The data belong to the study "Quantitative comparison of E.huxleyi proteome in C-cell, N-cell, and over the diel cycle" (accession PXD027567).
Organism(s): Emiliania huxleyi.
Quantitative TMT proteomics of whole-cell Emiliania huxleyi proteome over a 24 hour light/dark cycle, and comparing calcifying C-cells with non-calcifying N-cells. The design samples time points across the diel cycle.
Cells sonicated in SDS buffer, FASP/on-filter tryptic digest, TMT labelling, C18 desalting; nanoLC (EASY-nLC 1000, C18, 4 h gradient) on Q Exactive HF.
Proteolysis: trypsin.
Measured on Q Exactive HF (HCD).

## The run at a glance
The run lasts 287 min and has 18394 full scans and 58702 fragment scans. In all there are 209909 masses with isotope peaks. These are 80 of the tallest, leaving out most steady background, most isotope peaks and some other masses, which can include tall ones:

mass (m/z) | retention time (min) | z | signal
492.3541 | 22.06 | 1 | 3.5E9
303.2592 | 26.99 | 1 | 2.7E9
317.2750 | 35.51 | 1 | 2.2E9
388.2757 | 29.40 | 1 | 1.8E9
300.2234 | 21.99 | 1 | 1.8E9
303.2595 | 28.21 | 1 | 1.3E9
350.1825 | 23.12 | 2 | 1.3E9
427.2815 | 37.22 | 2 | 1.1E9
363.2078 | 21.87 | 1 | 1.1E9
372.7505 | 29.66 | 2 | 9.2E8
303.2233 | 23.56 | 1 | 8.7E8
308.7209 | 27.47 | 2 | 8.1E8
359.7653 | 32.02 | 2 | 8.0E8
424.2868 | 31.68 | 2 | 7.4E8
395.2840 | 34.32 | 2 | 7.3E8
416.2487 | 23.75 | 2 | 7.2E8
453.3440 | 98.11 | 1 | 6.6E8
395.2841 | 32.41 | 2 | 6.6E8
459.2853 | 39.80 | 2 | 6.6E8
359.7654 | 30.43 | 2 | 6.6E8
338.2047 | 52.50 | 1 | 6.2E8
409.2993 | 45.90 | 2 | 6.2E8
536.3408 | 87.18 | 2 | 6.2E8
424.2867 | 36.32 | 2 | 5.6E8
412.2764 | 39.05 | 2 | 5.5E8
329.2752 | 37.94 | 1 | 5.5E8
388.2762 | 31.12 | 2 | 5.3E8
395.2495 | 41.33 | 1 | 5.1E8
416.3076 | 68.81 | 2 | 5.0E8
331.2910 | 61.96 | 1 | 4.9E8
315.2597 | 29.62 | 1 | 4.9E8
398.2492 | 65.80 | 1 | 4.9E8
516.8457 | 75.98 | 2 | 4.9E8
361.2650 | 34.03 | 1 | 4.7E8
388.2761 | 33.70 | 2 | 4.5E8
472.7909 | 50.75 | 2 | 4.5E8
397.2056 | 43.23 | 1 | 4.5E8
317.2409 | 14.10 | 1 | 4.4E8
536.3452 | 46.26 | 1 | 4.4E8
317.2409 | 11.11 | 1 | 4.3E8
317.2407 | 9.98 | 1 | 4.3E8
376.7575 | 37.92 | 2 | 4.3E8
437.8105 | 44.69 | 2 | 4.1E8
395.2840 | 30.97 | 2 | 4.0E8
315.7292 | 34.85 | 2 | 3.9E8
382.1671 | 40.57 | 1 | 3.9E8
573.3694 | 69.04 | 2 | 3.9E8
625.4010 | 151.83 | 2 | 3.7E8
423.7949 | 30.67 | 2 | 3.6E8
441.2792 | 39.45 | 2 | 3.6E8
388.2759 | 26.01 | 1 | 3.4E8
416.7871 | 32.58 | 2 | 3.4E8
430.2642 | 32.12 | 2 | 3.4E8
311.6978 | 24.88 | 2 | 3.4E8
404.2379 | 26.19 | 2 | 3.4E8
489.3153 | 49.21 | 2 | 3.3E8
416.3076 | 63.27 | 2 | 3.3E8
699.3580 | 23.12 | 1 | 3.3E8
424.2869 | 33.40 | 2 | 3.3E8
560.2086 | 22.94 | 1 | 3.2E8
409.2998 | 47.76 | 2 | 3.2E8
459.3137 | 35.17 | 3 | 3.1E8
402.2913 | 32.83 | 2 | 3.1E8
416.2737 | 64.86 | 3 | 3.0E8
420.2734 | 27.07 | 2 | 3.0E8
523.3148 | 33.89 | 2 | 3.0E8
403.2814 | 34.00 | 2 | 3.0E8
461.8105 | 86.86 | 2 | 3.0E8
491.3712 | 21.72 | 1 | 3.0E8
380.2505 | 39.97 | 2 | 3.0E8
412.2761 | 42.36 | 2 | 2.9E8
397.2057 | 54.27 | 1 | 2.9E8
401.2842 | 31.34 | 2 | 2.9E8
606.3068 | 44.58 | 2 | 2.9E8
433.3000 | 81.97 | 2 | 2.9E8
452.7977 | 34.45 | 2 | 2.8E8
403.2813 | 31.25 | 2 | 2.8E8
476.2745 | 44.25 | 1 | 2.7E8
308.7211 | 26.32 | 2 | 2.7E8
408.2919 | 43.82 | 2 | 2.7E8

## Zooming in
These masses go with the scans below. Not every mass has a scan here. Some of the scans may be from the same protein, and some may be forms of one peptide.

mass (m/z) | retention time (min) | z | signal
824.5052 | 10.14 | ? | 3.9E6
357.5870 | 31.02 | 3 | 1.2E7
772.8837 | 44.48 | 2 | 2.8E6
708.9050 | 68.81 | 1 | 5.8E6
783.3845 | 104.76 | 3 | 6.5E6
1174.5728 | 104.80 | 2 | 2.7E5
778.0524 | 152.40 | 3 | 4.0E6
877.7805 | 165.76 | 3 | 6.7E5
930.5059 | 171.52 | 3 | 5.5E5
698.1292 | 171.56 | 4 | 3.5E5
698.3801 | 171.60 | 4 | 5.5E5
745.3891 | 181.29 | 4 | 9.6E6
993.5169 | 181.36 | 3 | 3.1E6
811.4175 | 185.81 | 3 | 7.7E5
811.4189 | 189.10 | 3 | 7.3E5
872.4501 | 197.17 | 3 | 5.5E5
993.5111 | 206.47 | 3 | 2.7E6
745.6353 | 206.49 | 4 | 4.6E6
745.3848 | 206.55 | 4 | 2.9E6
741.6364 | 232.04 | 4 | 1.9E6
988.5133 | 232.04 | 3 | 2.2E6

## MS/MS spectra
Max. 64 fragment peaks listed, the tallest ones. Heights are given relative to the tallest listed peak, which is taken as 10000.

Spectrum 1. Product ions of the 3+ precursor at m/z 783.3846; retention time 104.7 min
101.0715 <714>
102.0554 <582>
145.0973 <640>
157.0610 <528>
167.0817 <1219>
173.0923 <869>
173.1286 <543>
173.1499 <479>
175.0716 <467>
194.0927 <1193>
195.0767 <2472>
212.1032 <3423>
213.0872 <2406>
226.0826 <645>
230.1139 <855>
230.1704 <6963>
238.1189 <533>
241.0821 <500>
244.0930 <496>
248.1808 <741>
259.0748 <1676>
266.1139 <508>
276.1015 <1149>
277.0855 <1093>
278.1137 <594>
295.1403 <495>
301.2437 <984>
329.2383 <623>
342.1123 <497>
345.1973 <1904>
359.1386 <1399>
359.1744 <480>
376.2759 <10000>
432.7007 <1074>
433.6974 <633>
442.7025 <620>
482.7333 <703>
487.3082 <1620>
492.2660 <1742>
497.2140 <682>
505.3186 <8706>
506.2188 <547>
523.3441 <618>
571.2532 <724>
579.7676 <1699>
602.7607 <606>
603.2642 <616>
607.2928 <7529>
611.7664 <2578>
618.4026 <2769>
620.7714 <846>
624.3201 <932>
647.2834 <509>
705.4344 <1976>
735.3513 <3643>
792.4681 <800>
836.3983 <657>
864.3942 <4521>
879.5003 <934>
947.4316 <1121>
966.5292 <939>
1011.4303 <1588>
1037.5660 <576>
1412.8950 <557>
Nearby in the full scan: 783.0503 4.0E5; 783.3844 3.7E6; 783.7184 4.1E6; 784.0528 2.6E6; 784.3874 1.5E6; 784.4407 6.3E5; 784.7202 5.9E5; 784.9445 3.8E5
Call: (+229.16)-DFDQEM(+15.99)QTAASSSSLEK(+229.16)
P(correct): 0.99
Protein: Actin/actin-like protein alternative (ACT-1, R1FBF9)
Ion assignments: 101.0715 (imm. Q) | 102.0554 (imm. E) | 145.0973 (internal-TA-CO) | 157.0610 (internal-SS-H2O) | 173.0923 (internal-TA) | 175.0716 (internal-SS) | 212.1032 (internal-QT-H2O) | 230.1139 (internal-QT) | 230.1704 (tag ion) | 244.0930 (internal-DQ) | 259.0748 (internal-EM(+15.99)-H2O) | 276.1015 (internal-M(+15.99)Q) | 277.0855 (internal-EM(+15.99)) | 345.1973 (b1) | 376.2759 (y1) | 487.3082 (y2-H2O) | 492.2660 (b2) | 505.3186 (y2) | 607.2928 (b3) | 618.4026 (y3) | 705.4344 (y4) | 735.3513 (b4) | 792.4681 (y5) | 836.3983 (a5) | 864.3942 (b5) | 879.5003 (y6) | 947.4316 (b6-CH4SO) | 966.5292 (y7) | 1011.4303 (b6) | 1037.5660 (y8)

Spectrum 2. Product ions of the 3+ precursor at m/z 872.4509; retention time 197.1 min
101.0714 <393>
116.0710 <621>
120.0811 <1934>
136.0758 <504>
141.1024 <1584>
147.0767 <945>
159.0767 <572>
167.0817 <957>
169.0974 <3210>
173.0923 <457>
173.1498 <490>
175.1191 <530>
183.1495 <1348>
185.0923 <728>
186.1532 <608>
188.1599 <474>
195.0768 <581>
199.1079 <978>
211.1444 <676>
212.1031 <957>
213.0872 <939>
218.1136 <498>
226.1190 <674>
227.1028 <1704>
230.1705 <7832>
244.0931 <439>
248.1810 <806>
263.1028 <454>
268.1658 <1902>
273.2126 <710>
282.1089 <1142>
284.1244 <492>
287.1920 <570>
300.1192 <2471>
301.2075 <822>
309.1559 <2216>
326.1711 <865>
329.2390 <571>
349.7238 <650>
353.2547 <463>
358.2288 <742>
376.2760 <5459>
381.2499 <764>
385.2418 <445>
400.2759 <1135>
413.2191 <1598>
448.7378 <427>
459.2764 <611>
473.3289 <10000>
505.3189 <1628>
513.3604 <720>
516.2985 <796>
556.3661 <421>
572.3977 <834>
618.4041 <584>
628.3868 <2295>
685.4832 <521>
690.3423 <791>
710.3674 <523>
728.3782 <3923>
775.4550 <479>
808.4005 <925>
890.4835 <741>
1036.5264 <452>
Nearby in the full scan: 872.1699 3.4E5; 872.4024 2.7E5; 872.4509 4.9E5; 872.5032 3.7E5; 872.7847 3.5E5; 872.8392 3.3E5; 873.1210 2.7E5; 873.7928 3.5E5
Against scan 1, this peptide measures about 267.20 Da heavier. The peaks in common include that scan's y1, y2 and y3.
Call: (+229.16)-VALDFDQEMQTAASSSSLEK(+229.16)
P(correct): 0.90
Protein: Actin/actin-like protein alternative (ACT-1, R1FBF9)
Ion assignments: 101.0714 (imm. Q) | 120.0811 (imm. F) | 230.1705 (tag ion) | 329.2390 (b1) | 376.2760 (y1) | 400.2759 (b2) | 505.3189 (y2) | 513.3604 (b3) | 618.4041 (y3) | 628.3868 (b4) | 775.4550 (b5) | 890.4835 (b6)

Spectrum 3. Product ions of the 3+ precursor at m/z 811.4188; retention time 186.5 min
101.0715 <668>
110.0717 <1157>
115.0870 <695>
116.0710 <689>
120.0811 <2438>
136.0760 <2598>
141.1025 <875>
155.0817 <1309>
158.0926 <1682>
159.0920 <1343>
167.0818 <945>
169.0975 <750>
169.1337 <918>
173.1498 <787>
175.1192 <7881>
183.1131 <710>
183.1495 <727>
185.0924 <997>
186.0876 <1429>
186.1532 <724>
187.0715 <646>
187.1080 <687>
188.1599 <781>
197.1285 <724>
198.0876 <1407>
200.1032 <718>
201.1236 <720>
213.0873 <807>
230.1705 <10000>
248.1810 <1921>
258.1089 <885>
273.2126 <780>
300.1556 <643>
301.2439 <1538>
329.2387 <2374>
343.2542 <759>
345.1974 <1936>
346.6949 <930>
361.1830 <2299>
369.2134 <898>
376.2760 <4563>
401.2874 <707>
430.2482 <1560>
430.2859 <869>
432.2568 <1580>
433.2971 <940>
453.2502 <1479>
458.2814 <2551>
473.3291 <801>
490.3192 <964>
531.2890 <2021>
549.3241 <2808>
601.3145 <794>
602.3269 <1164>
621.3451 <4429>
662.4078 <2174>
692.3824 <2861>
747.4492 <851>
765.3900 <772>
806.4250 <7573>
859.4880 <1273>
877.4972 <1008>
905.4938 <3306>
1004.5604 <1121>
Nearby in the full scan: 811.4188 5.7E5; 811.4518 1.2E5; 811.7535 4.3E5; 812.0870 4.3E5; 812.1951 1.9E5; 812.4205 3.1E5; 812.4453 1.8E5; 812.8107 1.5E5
Call: (+229.16)-DLYANVVLSGGTTM(+15.99)YAGIADR
P(correct): 0.99
Protein: Actin/actin-like protein alternative (ACT-1, R1FBF9)
Ion assignments: 136.0760 (imm. Y) | 158.0926 (y1-NH3) | 175.1192 (y1) | 230.1705 (tag ion) | 300.1556 (internal-IAD) | 345.1974 (b1) | 361.1830 (y3) | 430.2859 (a2) | 458.2814 (b2) | 531.2890 (y5) | 602.3269 (y6) | 621.3451 (b3) | 692.3824 (b4) | 765.3900 (y7) | 806.4250 (b5) | 877.4972 (a6) | 905.4938 (b6) | 1004.5604 (b7)

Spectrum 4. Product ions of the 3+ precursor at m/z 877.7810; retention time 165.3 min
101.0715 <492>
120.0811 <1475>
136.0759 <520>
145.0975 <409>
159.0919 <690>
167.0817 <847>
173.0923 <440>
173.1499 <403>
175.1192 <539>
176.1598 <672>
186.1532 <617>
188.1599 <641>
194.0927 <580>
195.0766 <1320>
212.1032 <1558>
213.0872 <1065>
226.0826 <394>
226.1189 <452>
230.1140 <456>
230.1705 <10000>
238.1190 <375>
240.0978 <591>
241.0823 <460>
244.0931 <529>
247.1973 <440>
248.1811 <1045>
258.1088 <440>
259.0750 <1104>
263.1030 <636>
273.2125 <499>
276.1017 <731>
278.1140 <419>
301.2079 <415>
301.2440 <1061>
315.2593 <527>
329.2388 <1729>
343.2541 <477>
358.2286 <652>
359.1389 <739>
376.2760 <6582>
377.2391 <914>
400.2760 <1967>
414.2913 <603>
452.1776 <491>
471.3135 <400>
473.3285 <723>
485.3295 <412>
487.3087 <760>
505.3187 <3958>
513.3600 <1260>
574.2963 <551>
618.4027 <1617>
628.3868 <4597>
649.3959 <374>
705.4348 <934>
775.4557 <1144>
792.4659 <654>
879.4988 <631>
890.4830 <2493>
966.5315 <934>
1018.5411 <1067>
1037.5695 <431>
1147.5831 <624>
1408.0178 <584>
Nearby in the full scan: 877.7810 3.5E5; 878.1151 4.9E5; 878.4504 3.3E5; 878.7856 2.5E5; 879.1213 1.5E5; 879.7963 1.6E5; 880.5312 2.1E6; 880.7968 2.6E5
Against scan 2, this peptide measures about 15.99 Da heavier. Shared peaks include that scan's b2, b3, b4, b5, b6, y1, y2 and y3.
Call: (+229.16)-VALDFDQEM(+15.99)QTAASSSSLEK(+229.16)
P(correct): 0.99
Protein: Actin/actin-like protein alternative (ACT-1, R1FBF9)
Ion assignments: 101.0715 (imm. Q) | 120.0811 (imm. F) | 145.0975 (internal-TA-CO) | 173.0923 (internal-TA) | 212.1032 (internal-QT-H2O) | 230.1140 (internal-QT) | 230.1705 (tag ion) | 240.0978 (internal-QE-H2O) | 244.0931 (internal-DQ) | 258.1088 (internal-QE) | 263.1030 (internal-DF) | 276.1017 (internal-M(+15.99)Q) | 301.2440 (a1) | 329.2388 (b1) | 376.2760 (y1) | 400.2760 (b2) | 487.3087 (y2-H2O) | 505.3187 (y2) | 513.3600 (b3) | 618.4027 (y3) | 628.3868 (b4) | 705.4348 (y4) | 775.4557 (b5) | 792.4659 (y5) | 879.4988 (y6) | 890.4830 (b6) | 966.5315 (y7) | 1018.5411 (b7) | 1037.5695 (y8) | 1147.5831 (b8)

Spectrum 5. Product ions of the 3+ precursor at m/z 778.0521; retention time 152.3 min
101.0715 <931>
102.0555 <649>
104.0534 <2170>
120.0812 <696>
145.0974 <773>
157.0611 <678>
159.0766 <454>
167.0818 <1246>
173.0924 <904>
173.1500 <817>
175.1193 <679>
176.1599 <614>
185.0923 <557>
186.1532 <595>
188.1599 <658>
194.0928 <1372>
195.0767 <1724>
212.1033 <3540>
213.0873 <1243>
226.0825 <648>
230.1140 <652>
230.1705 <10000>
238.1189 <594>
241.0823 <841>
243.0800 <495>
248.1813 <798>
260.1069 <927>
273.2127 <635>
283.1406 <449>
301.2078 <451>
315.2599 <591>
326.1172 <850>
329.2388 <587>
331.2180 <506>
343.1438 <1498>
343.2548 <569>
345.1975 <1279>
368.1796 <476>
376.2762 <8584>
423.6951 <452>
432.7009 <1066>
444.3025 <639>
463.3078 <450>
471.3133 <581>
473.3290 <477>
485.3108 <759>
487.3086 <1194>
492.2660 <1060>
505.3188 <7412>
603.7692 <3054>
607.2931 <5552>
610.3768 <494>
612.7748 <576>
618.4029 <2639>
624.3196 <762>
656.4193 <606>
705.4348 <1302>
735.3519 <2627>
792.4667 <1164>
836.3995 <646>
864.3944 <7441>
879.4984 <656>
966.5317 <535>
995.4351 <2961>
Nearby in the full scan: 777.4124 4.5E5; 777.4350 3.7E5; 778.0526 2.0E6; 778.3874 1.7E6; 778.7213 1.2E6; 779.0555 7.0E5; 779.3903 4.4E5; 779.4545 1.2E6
Against scan 1, this peptide measures about 16.00 Da lighter. Recurring here: scan 1's b5, y1, y2, y3, y4, y5, y6 and y7. Shifted by that mass: scan 1's b6 to 995.4351.
Call: (+229.16)-DFDQEMQTAASSSSLEK(+229.16)
P(correct): 0.99
Protein: Actin/actin-like protein alternative (ACT-1, R1FBF9)
Ion assignments: 101.0715 (imm. Q) | 102.0555 (imm. E) | 104.0534 (imm. M) | 120.0812 (imm. F) | 145.0974 (internal-TA-CO) | 159.0766 (internal-AS) | 173.0924 (internal-TA) | 212.1033 (internal-QT-H2O) | 230.1140 (internal-QT) | 230.1705 (tag ion) | 260.1069 (internal-MQ) | 345.1975 (b1) | 376.2762 (y1) | 487.3086 (y2-H2O) | 492.2660 (b2) | 505.3188 (y2) | 607.2931 (b3) | 618.4029 (y3) | 705.4348 (y4) | 735.3519 (b4) | 792.4667 (y5) | 836.3995 (a5) | 864.3944 (b5) | 879.4984 (y6) | 966.5317 (y7) | 995.4351 (b6)

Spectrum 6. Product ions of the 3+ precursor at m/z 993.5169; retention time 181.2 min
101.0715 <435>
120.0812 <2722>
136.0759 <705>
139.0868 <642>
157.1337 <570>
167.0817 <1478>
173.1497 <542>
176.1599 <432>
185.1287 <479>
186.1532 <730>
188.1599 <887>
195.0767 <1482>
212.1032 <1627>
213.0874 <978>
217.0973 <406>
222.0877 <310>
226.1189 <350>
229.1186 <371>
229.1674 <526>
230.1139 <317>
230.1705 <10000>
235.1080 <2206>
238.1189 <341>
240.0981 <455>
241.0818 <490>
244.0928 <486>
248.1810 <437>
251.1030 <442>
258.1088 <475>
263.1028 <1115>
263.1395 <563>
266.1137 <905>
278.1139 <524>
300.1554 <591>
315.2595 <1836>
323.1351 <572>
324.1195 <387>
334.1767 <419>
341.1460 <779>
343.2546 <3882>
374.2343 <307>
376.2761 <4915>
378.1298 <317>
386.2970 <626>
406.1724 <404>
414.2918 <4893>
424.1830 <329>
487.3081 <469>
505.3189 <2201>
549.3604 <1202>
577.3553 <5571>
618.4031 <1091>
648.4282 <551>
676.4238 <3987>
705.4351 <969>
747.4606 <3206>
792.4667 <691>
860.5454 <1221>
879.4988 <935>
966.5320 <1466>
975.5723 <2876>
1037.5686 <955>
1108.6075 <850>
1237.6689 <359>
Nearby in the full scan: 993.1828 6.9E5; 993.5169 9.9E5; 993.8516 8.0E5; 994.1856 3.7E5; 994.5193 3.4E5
Relative to scan 4, the neutral mass is about 347.21 Da heavier. Shared peaks include that scan's y1, y2, y3, y4, y5, y6, y7 and y8. Shifted by that mass: scan 4's b4 to 975.5723 (b7 here), b6 to 1237.6689 (b9 here).
Call: (+229.16)-LAYVALDFDQEM(+15.99)QTAASSSSLEK(+229.16)
P(correct): 0.90
Protein: Actin/actin-like protein alternative (ACT-1, R1FBF9)
Ion assignments: 101.0715 (imm. Q) | 120.0812 (imm. F) | 136.0759 (imm. Y) | 157.1337 (internal-AL-CO) | 185.1287 (internal-AL) | 212.1032 (internal-QT-H2O) | 229.1186 (internal-LD) | 230.1139 (internal-QT) | 230.1705 (tag ion) | 235.1080 (internal-AY) | 240.0981 (internal-QE-H2O) | 244.0928 (internal-DQ) | 258.1088 (internal-QE) | 263.1028 (internal-DF) | 263.1395 (internal-YV) | 300.1554 (internal-ALD) | 315.2595 (a1) | 334.1767 (internal-AYV) | 343.2546 (b1) | 376.2761 (y1) | 378.1298 (internal-DFD) | 386.2970 (a2) | 414.2918 (b2) | 487.3081 (y2-H2O) | 505.3189 (y2) | 549.3604 (a3) | 577.3553 (b3) | 618.4031 (y3) | 648.4282 (a4) | 676.4238 (b4) | 705.4351 (y4) | 747.4606 (b5) | 792.4667 (y5) | 860.5454 (b6) | 879.4988 (y6) | 966.5320 (y7) | 975.5723 (b7) | 1037.5686 (y8) | 1108.6075 (y9) | 1237.6689 (b9)

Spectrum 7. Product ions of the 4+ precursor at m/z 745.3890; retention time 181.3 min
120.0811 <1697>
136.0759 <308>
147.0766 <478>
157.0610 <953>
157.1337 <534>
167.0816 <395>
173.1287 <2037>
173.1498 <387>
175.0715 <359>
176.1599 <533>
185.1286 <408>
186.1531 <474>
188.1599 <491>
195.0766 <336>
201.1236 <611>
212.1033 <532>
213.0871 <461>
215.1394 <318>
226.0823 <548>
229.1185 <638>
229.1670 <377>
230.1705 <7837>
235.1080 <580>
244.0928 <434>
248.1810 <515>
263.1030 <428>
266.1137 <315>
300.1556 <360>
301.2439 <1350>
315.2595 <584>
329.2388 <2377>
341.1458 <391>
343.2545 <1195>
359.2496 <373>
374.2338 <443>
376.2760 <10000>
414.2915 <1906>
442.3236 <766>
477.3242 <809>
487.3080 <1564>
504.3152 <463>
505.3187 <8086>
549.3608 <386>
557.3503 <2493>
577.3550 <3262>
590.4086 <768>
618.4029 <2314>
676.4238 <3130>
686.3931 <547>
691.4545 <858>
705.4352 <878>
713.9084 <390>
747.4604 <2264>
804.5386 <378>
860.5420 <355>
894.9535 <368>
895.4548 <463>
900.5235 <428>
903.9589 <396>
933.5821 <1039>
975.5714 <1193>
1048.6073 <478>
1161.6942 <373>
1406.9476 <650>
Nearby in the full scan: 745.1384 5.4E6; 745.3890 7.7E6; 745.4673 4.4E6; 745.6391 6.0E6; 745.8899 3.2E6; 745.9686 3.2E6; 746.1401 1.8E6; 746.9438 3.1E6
Same neutral mass as scan 6, at another charge and at about the same time. Recurring here: that scan's b4, b5, b6, b7, y1, y2, y3 and y4.
Call: (+229.16)-LAYVALDFDQEM(+15.99)QTAASSSSLEK(+229.16)
P(correct): 0.90
Protein: Actin/actin-like protein alternative (ACT-1, R1FBF9)
Ion assignments: 120.0811 (imm. F) | 136.0759 (imm. Y) | 147.0766 (internal-SS-CO) | 157.0610 (internal-SS-H2O) | 157.1337 (internal-AL-CO) | 173.1287 (internal-SL-CO) | 175.0715 (internal-SS) | 185.1286 (internal-AL) | 201.1236 (internal-SL) | 229.1185 (internal-LD) | 230.1705 (tag ion) | 235.1080 (internal-AY) | 244.0928 (internal-DQ) | 263.1030 (internal-DF) | 300.1556 (internal-ALD) | 315.2595 (a1) | 343.2545 (b1) | 359.2496 (y1-NH3) | 376.2760 (y1) | 414.2915 (b2) | 487.3080 (y2-H2O) | 505.3187 (y2) | 549.3608 (a3) | 577.3550 (b3) | 618.4029 (y3) | 676.4238 (b4) | 705.4352 (y4) | 747.4604 (b5) | 860.5420 (b6) | 975.5714 (b7)

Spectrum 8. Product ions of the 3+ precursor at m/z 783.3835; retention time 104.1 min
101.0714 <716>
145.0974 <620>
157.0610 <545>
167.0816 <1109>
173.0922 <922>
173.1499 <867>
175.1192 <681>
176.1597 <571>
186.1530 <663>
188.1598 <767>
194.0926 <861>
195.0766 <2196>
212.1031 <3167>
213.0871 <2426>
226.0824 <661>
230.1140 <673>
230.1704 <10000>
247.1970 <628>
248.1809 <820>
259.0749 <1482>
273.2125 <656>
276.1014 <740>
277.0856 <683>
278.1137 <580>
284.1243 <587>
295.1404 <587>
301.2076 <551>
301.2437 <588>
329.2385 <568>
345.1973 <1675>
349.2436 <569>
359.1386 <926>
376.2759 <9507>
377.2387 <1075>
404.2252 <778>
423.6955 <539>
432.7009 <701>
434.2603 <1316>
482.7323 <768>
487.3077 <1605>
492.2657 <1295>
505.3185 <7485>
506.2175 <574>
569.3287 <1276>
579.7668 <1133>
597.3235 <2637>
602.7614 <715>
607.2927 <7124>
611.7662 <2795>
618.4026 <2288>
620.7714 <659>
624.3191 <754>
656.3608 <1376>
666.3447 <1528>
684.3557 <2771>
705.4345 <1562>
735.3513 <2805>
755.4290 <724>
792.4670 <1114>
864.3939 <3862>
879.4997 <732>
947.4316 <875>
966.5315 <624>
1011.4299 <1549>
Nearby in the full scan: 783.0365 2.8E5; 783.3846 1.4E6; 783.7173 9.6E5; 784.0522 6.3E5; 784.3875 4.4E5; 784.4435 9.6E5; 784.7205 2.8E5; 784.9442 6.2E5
Same precursor as scan 1. The peaks in common include scan 1's b6, y1, y2, y3, y4, y5, y6 and y7.
Call: (+229.16)-DFDQEM(+15.99)QTAASSSSLEK(+229.16)
P(correct): 0.99
Protein: Actin/actin-like protein alternative (ACT-1, R1FBF9)
Ion assignments: 101.0714 (imm. Q) | 145.0974 (internal-TA-CO) | 173.0922 (internal-TA) | 212.1031 (internal-QT-H2O) | 230.1140 (internal-QT) | 230.1704 (tag ion) | 259.0749 (internal-EM(+15.99)-H2O) | 276.1014 (internal-M(+15.99)Q) | 277.0856 (internal-EM(+15.99)) | 345.1973 (b1) | 376.2759 (y1) | 487.3077 (y2-H2O) | 492.2657 (b2) | 505.3185 (y2) | 607.2927 (b3) | 618.4026 (y3) | 705.4345 (y4) | 735.3513 (b4) | 792.4670 (y5) | 864.3939 (b5) | 879.4997 (y6) | 947.4316 (b6-CH4SO) | 966.5315 (y7) | 1011.4299 (b6)

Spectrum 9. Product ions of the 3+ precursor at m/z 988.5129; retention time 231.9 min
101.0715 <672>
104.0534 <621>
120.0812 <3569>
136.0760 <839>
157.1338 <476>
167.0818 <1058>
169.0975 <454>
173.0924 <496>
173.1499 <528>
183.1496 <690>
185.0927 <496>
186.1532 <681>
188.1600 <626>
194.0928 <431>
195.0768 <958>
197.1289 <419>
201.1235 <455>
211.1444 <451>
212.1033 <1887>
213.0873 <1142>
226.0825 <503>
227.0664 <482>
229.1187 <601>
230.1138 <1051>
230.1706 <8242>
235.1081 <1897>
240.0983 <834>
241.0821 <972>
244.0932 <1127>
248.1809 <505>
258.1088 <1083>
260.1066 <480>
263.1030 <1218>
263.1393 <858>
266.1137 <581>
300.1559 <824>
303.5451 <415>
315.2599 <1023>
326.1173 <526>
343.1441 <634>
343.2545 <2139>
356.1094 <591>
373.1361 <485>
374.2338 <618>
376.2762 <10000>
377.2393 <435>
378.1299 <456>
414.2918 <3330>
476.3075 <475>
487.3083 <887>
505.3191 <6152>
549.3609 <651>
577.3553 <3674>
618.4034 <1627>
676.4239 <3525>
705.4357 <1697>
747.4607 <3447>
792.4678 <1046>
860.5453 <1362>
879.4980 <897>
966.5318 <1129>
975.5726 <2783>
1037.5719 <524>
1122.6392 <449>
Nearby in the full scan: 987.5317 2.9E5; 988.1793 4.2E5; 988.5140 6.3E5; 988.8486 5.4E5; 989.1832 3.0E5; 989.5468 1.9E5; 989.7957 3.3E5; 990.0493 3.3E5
Call: (+229.16)-LAYVALDFDQEMQTAASSSSLEK(+229.16) isolated at M+1
P(correct): 0.99
Protein: Actin/actin-like protein alternative (ACT-1, R1FBF9)
Ion assignments: 101.0715 (imm. Q) | 104.0534 (imm. M) | 120.0812 (imm. F) | 136.0760 (imm. Y) | 173.0924 (internal-TA) | 201.1235 (internal-SL) | 212.1033 (internal-QT-H2O) | 229.1187 (internal-LD) | 230.1138 (internal-QT) | 230.1706 (tag ion) | 235.1081 (internal-AY) | 240.0983 (internal-QE-H2O) | 244.0932 (internal-DQ) | 258.1088 (internal-QE) | 260.1066 (internal-MQ) | 263.1030 (internal-DF) | 263.1393 (internal-YV) | 300.1559 (internal-ALD) | 315.2599 (a1) | 343.2545 (b1) | 373.1361 (internal-DQE) | 376.2762 (y1) | 378.1299 (internal-DFD) | 414.2918 (b2) | 487.3083 (y2-H2O) | 505.3191 (y2) | 549.3609 (a3) | 577.3553 (b3) | 618.4034 (y3) | 676.4239 (b4) | 705.4357 (y4) | 747.4607 (b5) | 792.4678 (y5) | 860.5453 (b6) | 879.4980 (y6) | 966.5318 (y7) | 975.5726 (b7) | 1037.5719 (y8) | 1122.6392 (b8)

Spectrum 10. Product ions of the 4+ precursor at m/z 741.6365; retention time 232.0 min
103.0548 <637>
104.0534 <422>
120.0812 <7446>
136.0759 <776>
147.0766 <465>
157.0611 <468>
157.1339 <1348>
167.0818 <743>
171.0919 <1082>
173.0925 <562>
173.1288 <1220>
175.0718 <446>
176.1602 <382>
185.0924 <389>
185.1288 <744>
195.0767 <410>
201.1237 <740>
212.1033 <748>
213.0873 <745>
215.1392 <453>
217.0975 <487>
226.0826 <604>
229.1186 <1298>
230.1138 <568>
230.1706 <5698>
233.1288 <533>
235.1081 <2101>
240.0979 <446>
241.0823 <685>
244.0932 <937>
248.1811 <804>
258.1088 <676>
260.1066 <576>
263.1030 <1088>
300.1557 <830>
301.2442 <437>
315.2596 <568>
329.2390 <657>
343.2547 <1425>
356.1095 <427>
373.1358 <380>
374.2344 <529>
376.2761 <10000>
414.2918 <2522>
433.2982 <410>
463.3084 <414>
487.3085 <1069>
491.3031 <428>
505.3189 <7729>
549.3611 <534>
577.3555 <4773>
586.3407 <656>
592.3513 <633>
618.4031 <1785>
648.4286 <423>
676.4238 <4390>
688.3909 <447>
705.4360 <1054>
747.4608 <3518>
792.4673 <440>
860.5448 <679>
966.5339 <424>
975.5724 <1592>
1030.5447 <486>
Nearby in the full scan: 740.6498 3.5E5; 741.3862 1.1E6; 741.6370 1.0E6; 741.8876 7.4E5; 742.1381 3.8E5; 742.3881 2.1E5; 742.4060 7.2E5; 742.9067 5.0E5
Call: (+229.16)-LAYVALDFDQEMQTAASSSSLEK(+229.16) isolated at M+1
P(correct): 0.99
Protein: Actin/actin-like protein alternative (ACT-1, R1FBF9)
Ion assignments: 104.0534 (imm. M) | 120.0812 (imm. F) | 136.0759 (imm. Y) | 147.0766 (internal-SS-CO) | 157.0611 (internal-SS-H2O) | 157.1339 (internal-AL-CO) | 173.0925 (internal-TA) | 173.1288 (internal-SL-CO) | 175.0718 (internal-SS) | 185.1288 (internal-AL) | 201.1237 (internal-SL) | 212.1033 (internal-QT-H2O) | 229.1186 (internal-LD) | 230.1138 (internal-QT) | 230.1706 (tag ion) | 235.1081 (internal-AY) | 240.0979 (internal-QE-H2O) | 244.0932 (internal-DQ) | 258.1088 (internal-QE) | 260.1066 (internal-MQ) | 263.1030 (internal-DF) | 300.1557 (internal-ALD) | 315.2596 (a1) | 343.2547 (b1) | 373.1358 (internal-DQE) | 376.2761 (y1) | 414.2918 (b2) | 487.3085 (y2-H2O) | 505.3189 (y2) | 549.3611 (a3) | 577.3555 (b3) | 618.4031 (y3) | 648.4286 (a4) | 676.4238 (b4) | 705.4360 (y4) | 747.4608 (b5) | 792.4673 (y5) | 860.5448 (b6) | 966.5339 (y7) | 975.5724 (b7)

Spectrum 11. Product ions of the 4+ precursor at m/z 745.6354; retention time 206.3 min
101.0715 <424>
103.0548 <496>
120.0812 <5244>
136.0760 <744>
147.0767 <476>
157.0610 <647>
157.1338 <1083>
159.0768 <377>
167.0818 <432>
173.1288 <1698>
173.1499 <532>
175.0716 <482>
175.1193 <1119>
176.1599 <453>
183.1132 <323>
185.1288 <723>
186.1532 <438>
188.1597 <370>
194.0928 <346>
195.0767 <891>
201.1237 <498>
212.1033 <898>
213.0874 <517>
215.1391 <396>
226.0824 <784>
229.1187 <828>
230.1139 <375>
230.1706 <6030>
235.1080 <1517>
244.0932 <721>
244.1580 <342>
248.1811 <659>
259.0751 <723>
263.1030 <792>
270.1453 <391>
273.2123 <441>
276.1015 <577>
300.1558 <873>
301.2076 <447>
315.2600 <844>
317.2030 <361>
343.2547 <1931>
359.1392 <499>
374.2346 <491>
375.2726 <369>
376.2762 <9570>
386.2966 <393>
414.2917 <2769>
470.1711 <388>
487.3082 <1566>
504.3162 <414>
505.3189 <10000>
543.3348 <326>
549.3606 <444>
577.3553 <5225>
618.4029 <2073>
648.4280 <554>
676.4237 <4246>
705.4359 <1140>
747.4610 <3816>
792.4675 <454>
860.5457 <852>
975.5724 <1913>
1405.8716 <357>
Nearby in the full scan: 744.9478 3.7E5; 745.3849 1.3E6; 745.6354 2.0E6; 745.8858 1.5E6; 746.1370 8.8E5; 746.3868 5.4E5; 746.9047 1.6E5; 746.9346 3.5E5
Call: (+229.16)-LAYVALDFDQEM(+15.99)QTAASSSSLEK(+229.16) isolated at M+1
P(correct): 0.99
Protein: Actin/actin-like protein alternative (ACT-1, R1FBF9)
Ion assignments: 101.0715 (imm. Q) | 120.0812 (imm. F) | 136.0760 (imm. Y) | 147.0767 (internal-SS-CO) | 157.0610 (internal-SS-H2O) | 157.1338 (internal-AL-CO) | 159.0768 (internal-AS) | 173.1288 (internal-SL-CO) | 175.0716 (internal-SS) | 183.1132 (internal-SL-H2O) | 185.1288 (internal-AL) | 201.1237 (internal-SL) | 212.1033 (internal-QT-H2O) | 229.1187 (internal-LD) | 230.1139 (internal-QT) | 230.1706 (tag ion) | 235.1080 (internal-AY) | 244.0932 (internal-DQ) | 244.1580 (y2-H2O++) | 263.1030 (internal-DF) | 276.1015 (internal-M(+15.99)Q) | 300.1558 (internal-ALD) | 315.2600 (a1) | 343.2547 (b1) | 376.2762 (y1) | 386.2966 (a2) | 414.2917 (b2) | 487.3082 (y2-H2O) | 505.3189 (y2) | 549.3606 (a3) | 577.3553 (b3) | 618.4029 (y3) | 648.4280 (a4) | 676.4237 (b4) | 705.4359 (y4) | 747.4610 (b5) | 792.4675 (y5) | 860.5457 (b6) | 975.5724 (b7)

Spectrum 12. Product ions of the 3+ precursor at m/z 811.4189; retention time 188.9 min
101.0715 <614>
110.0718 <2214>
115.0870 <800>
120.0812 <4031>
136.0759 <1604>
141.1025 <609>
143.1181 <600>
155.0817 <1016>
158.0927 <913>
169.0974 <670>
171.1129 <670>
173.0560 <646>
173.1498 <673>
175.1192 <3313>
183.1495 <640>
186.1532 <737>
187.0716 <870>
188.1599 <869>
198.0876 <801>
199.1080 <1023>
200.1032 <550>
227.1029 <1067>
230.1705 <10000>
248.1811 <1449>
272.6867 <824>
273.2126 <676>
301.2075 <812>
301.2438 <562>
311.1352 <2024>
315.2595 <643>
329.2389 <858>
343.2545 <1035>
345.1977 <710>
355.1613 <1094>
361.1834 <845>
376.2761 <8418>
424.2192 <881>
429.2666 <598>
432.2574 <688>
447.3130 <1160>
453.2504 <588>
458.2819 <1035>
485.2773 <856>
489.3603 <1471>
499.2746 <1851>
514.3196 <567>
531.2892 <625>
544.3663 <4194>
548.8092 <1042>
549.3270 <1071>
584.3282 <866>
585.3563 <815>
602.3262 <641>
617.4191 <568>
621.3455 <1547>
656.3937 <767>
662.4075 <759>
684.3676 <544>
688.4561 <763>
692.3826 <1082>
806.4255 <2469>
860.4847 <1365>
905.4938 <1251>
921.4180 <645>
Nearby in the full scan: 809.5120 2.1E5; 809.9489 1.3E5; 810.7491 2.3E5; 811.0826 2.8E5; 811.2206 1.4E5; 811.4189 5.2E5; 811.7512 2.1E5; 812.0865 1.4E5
Same precursor as scan 3, but 2 min later. Recurring here: scan 3's b3, b4, b5, b6, y1, y3, y5 and y6.
Call: (+229.16)-DLYANVVLSGGTTM(+15.99)YAGIADR
P(correct): 0.99
Protein: Actin/actin-like protein alternative (ACT-1, R1FBF9)
Ion assignments: 136.0759 (imm. Y) | 158.0927 (y1-NH3) | 175.1192 (y1) | 230.1705 (tag ion) | 345.1977 (b1) | 361.1834 (y3) | 458.2819 (b2) | 531.2892 (y5) | 602.3262 (y6) | 621.3455 (b3) | 692.3826 (b4) | 806.4255 (b5) | 905.4938 (b6)

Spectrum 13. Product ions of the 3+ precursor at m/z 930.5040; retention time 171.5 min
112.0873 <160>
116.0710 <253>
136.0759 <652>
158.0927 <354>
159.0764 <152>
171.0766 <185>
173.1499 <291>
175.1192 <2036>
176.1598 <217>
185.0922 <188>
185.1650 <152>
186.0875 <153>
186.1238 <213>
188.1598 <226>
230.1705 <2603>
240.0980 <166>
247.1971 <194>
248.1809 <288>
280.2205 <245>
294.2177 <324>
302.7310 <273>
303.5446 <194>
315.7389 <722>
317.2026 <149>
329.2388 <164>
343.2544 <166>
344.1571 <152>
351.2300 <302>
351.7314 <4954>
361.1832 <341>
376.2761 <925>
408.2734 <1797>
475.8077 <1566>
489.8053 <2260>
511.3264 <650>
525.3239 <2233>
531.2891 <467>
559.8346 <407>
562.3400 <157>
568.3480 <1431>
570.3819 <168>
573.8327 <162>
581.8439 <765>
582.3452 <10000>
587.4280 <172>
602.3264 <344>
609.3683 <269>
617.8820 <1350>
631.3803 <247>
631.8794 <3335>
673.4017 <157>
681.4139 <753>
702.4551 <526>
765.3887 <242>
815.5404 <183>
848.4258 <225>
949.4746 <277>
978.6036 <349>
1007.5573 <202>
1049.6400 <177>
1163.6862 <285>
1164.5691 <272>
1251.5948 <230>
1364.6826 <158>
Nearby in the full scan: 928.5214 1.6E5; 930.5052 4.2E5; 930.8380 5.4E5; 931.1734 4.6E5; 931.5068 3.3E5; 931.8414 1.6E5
Relative to scan 12, this peptide measures about 357.26 Da heavier. The peaks in common include that scan's y1, y3, y5 and y6. Moved by the same mass: that scan's b1 to 702.4551 (b2 here), b2 to 815.5404 (b3 here), b3 to 978.6036 (b4 here), b4 to 1049.6400 (b5 here), b5 to 1163.6862 (b6 here).
Call: (+229.16)-K(+229.16)DLYANVVLSGGTTM(+15.99)YAGIADR
P(correct): 0.99
Protein: Actin/actin-like protein alternative (ACT-1, R1FBF9)
Ion assignments: 112.0873 (imm. R-NH3) | 136.0759 (imm. Y) | 158.0927 (y1-NH3) | 159.0764 (internal-GT) | 175.1192 (y1) | 186.0875 (internal-AN) | 230.1705 (tag ion) | 294.2177 (b1++) | 344.1571 (y3-NH3) | 351.7314 (b2++) | 361.1832 (y3) | 408.2734 (b3++) | 489.8053 (b4++) | 525.3239 (b5++) | 531.2891 (y5) | 573.8327 (b6-NH3++) | 582.3452 (b6++) | 587.4280 (b1) | 602.3264 (y6) | 631.8794 (b7++) | 681.4139 (b8++) | 702.4551 (b2) | 765.3887 (y7) | 815.5404 (b3) | 848.4258 (y8-CH4SO) | 949.4746 (y9-CH4SO) | 978.6036 (b4) | 1049.6400 (b5) | 1163.6862 (b6) | 1164.5691 (y12-CH4SO) | 1251.5948 (y13-CH4SO) | 1364.6826 (y14-CH4SO)

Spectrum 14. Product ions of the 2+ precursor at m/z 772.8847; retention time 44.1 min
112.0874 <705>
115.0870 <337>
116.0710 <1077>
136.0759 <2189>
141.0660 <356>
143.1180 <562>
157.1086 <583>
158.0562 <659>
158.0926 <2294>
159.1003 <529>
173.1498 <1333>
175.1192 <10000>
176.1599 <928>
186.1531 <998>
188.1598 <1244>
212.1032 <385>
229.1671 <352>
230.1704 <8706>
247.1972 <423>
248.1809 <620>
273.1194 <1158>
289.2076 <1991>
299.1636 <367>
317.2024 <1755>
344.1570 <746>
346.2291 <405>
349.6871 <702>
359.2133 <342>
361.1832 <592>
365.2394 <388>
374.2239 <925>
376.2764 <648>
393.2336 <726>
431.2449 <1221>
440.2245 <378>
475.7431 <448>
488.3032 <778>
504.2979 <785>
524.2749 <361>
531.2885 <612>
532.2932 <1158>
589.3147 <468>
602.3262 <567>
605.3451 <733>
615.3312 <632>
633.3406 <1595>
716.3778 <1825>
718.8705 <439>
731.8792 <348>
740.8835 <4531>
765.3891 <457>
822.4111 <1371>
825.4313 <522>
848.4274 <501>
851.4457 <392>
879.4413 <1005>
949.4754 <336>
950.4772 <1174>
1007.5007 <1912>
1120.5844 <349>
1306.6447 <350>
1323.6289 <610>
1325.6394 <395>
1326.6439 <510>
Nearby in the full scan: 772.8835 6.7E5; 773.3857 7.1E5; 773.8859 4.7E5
Compared with scan 3, the neutral mass is about 887.48 Da lighter. Recurring here: scan 3's y1, y3, y5, y6 and y7.
Call: (+229.16)-SGGTTM(+15.99)YAGIADR
P(correct): 0.99
Protein: Actin/actin-like protein alternative (ACT-1, R1FBF9)
Ion assignments: 112.0874 (imm. R-NH3) | 136.0759 (imm. Y) | 157.1086 (y1-H2O) | 158.0926 (y1-NH3) | 175.1192 (y1) | 230.1704 (tag ion) | 273.1194 (y2-NH3) | 289.2076 (a1) | 317.2024 (b1) | 344.1570 (y3-NH3) | 346.2291 (a2) | 361.1832 (y3) | 374.2239 (b2) | 431.2449 (b3) | 504.2979 (a4) | 531.2885 (y5) | 532.2932 (b4) | 602.3262 (y6) | 605.3451 (a5) | 615.3312 (b5-H2O) | 633.3406 (b5) | 716.3778 (b6-CH4SO) | 740.8835 (precursor-CH4SO++) | 765.3891 (y7) | 848.4274 (y8-CH4SO) | 879.4413 (b7-CH4SO) | 949.4754 (y9-CH4SO) | 950.4772 (b8-CH4SO) | 1007.5007 (b9-CH4SO) | 1120.5844 (b10-CH4SO) | 1306.6447 (b12-CH4SO)

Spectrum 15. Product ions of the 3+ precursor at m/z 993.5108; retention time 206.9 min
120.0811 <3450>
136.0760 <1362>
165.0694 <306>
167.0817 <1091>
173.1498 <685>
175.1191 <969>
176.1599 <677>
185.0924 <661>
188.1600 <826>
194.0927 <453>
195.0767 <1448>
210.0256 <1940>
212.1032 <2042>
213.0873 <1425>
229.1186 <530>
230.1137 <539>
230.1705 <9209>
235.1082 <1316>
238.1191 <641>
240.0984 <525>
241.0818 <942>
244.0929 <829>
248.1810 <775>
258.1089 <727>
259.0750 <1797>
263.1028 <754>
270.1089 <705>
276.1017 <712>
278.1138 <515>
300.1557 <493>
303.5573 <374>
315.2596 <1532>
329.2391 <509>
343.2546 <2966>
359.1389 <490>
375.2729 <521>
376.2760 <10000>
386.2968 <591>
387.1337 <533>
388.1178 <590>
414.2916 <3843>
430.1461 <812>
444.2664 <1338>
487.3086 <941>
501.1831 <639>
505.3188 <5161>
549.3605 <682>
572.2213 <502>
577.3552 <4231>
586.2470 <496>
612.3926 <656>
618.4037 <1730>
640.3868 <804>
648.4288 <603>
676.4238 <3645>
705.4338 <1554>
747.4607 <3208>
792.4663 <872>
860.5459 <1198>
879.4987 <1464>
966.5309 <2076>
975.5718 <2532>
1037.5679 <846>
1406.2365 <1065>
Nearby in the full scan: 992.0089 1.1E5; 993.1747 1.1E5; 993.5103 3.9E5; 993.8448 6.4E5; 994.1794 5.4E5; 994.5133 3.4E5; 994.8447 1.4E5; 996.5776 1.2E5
The same neutral mass as scan 7, in a different charge state, but 26 min later. Shared peaks include that scan's b4, b5, b6, b7, y1, y2, y3 and y4.
Call: (+229.16)-LAYVALDFDQEM(+15.99)QTAASSSSLEK(+229.16)
P(correct): 0.99
Protein: Actin/actin-like protein alternative (ACT-1, R1FBF9)
Ion assignments: 120.0811 (imm. F) | 136.0760 (imm. Y) | 212.1032 (internal-QT-H2O) | 229.1186 (internal-LD) | 230.1137 (internal-QT) | 230.1705 (tag ion) | 235.1082 (internal-AY) | 240.0984 (internal-QE-H2O) | 244.0929 (internal-DQ) | 258.1089 (internal-QE) | 263.1028 (internal-DF) | 276.1017 (internal-M(+15.99)Q) | 300.1557 (internal-ALD) | 315.2596 (a1) | 343.2546 (b1) | 376.2760 (y1) | 386.2968 (a2) | 414.2916 (b2) | 487.3086 (y2-H2O) | 505.3188 (y2) | 549.3605 (a3) | 577.3552 (b3) | 618.4037 (y3) | 648.4288 (a4) | 676.4238 (b4) | 705.4338 (y4) | 747.4607 (b5) | 792.4663 (y5) | 860.5459 (b6) | 879.4987 (y6) | 966.5309 (y7) | 975.5718 (b7) | 1037.5679 (y8)

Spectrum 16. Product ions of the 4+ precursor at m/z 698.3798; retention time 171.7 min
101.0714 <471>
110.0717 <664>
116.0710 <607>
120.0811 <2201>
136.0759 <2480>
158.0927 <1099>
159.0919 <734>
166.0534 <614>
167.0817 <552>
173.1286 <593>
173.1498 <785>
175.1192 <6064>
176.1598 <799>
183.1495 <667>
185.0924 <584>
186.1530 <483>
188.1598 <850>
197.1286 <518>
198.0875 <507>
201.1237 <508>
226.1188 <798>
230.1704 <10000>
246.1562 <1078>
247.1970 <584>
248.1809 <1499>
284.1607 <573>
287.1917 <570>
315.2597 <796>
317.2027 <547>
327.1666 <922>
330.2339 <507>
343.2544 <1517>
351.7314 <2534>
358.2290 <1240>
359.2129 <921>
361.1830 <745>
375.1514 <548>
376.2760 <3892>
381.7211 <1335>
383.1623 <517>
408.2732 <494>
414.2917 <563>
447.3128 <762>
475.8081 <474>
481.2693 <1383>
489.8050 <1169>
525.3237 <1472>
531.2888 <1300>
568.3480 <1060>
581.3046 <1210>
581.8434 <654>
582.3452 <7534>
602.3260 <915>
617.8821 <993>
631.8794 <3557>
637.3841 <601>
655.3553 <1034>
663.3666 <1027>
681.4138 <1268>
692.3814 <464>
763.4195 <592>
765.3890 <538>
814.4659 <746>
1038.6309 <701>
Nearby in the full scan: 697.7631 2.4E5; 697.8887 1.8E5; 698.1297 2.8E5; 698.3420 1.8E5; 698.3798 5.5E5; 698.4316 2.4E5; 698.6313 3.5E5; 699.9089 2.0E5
Call: (+229.16)-K(+229.16)DLYANVVLSGGTTM(+15.99)YAGIADR isolated at M+1
P(correct): 0.99
Protein: Actin/actin-like protein alternative (ACT-1, R1FBF9)
Ion assignments: 136.0759 (imm. Y) | 158.0927 (y1-NH3) | 175.1192 (y1) | 230.1704 (tag ion) | 351.7314 (b2++) | 361.1830 (y3) | 408.2732 (b3++) | 489.8050 (b4++) | 525.3237 (b5++) | 531.2888 (y5) | 582.3452 (b6++) | 602.3260 (y6) | 631.8794 (b7++) | 681.4138 (b8++) | 765.3890 (y7)

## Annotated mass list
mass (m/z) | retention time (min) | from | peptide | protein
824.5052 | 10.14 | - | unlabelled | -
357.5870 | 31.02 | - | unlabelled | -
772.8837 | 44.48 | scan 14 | (+229.16)-SGGTTM(+15.99)YAGIADR | ACT-1
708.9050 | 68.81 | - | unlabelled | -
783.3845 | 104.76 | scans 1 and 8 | (+229.16)-DFDQEM(+15.99)QTAASSSSLEK(+229.16) | ACT-1
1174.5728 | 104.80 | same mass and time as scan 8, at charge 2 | (+229.16)-DFDQEM(+15.99)QTAASSSSLEK(+229.16) | ACT-1
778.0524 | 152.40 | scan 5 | (+229.16)-DFDQEMQTAASSSSLEK(+229.16) | ACT-1
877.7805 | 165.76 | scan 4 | (+229.16)-VALDFDQEM(+15.99)QTAASSSSLEK(+229.16) | ACT-1
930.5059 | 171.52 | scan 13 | (+229.16)-K(+229.16)DLYANVVLSGGTTM(+15.99)YAGIADR | ACT-1
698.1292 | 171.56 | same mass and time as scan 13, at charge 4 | (+229.16)-K(+229.16)DLYANVVLSGGTTM(+15.99)YAGIADR | ACT-1
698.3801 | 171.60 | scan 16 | (+229.16)-K(+229.16)DLYANVVLSGGTTM(+15.99)YAGIADR isolated at M+1 | ACT-1
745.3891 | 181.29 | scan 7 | (+229.16)-LAYVALDFDQEM(+15.99)QTAASSSSLEK(+229.16) | ACT-1
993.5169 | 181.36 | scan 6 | (+229.16)-LAYVALDFDQEM(+15.99)QTAASSSSLEK(+229.16) | ACT-1
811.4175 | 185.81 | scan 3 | (+229.16)-DLYANVVLSGGTTM(+15.99)YAGIADR | ACT-1
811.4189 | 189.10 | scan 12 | (+229.16)-DLYANVVLSGGTTM(+15.99)YAGIADR | ACT-1
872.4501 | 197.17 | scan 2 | (+229.16)-VALDFDQEMQTAASSSSLEK(+229.16) | ACT-1
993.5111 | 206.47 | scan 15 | (+229.16)-LAYVALDFDQEM(+15.99)QTAASSSSLEK(+229.16) | ACT-1
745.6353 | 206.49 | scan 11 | (+229.16)-LAYVALDFDQEM(+15.99)QTAASSSSLEK(+229.16) isolated at M+1 | ACT-1
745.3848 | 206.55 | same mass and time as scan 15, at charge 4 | (+229.16)-LAYVALDFDQEM(+15.99)QTAASSSSLEK(+229.16) | ACT-1
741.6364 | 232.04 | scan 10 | (+229.16)-LAYVALDFDQEMQTAASSSSLEK(+229.16) isolated at M+1 | ACT-1
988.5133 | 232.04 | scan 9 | (+229.16)-LAYVALDFDQEMQTAASSSSLEK(+229.16) isolated at M+1 | ACT-1

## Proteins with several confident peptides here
- Scans 1, 2, 3, 4, 5, 6, 7, 8, 9, 10, 11, 12, 13, 14, 15 and 16: 6 peptides of Actin/actin-like protein alternative (ACT-1, R1FBF9). These scans cover residues 217-239 and 292-313 of its 378 residues.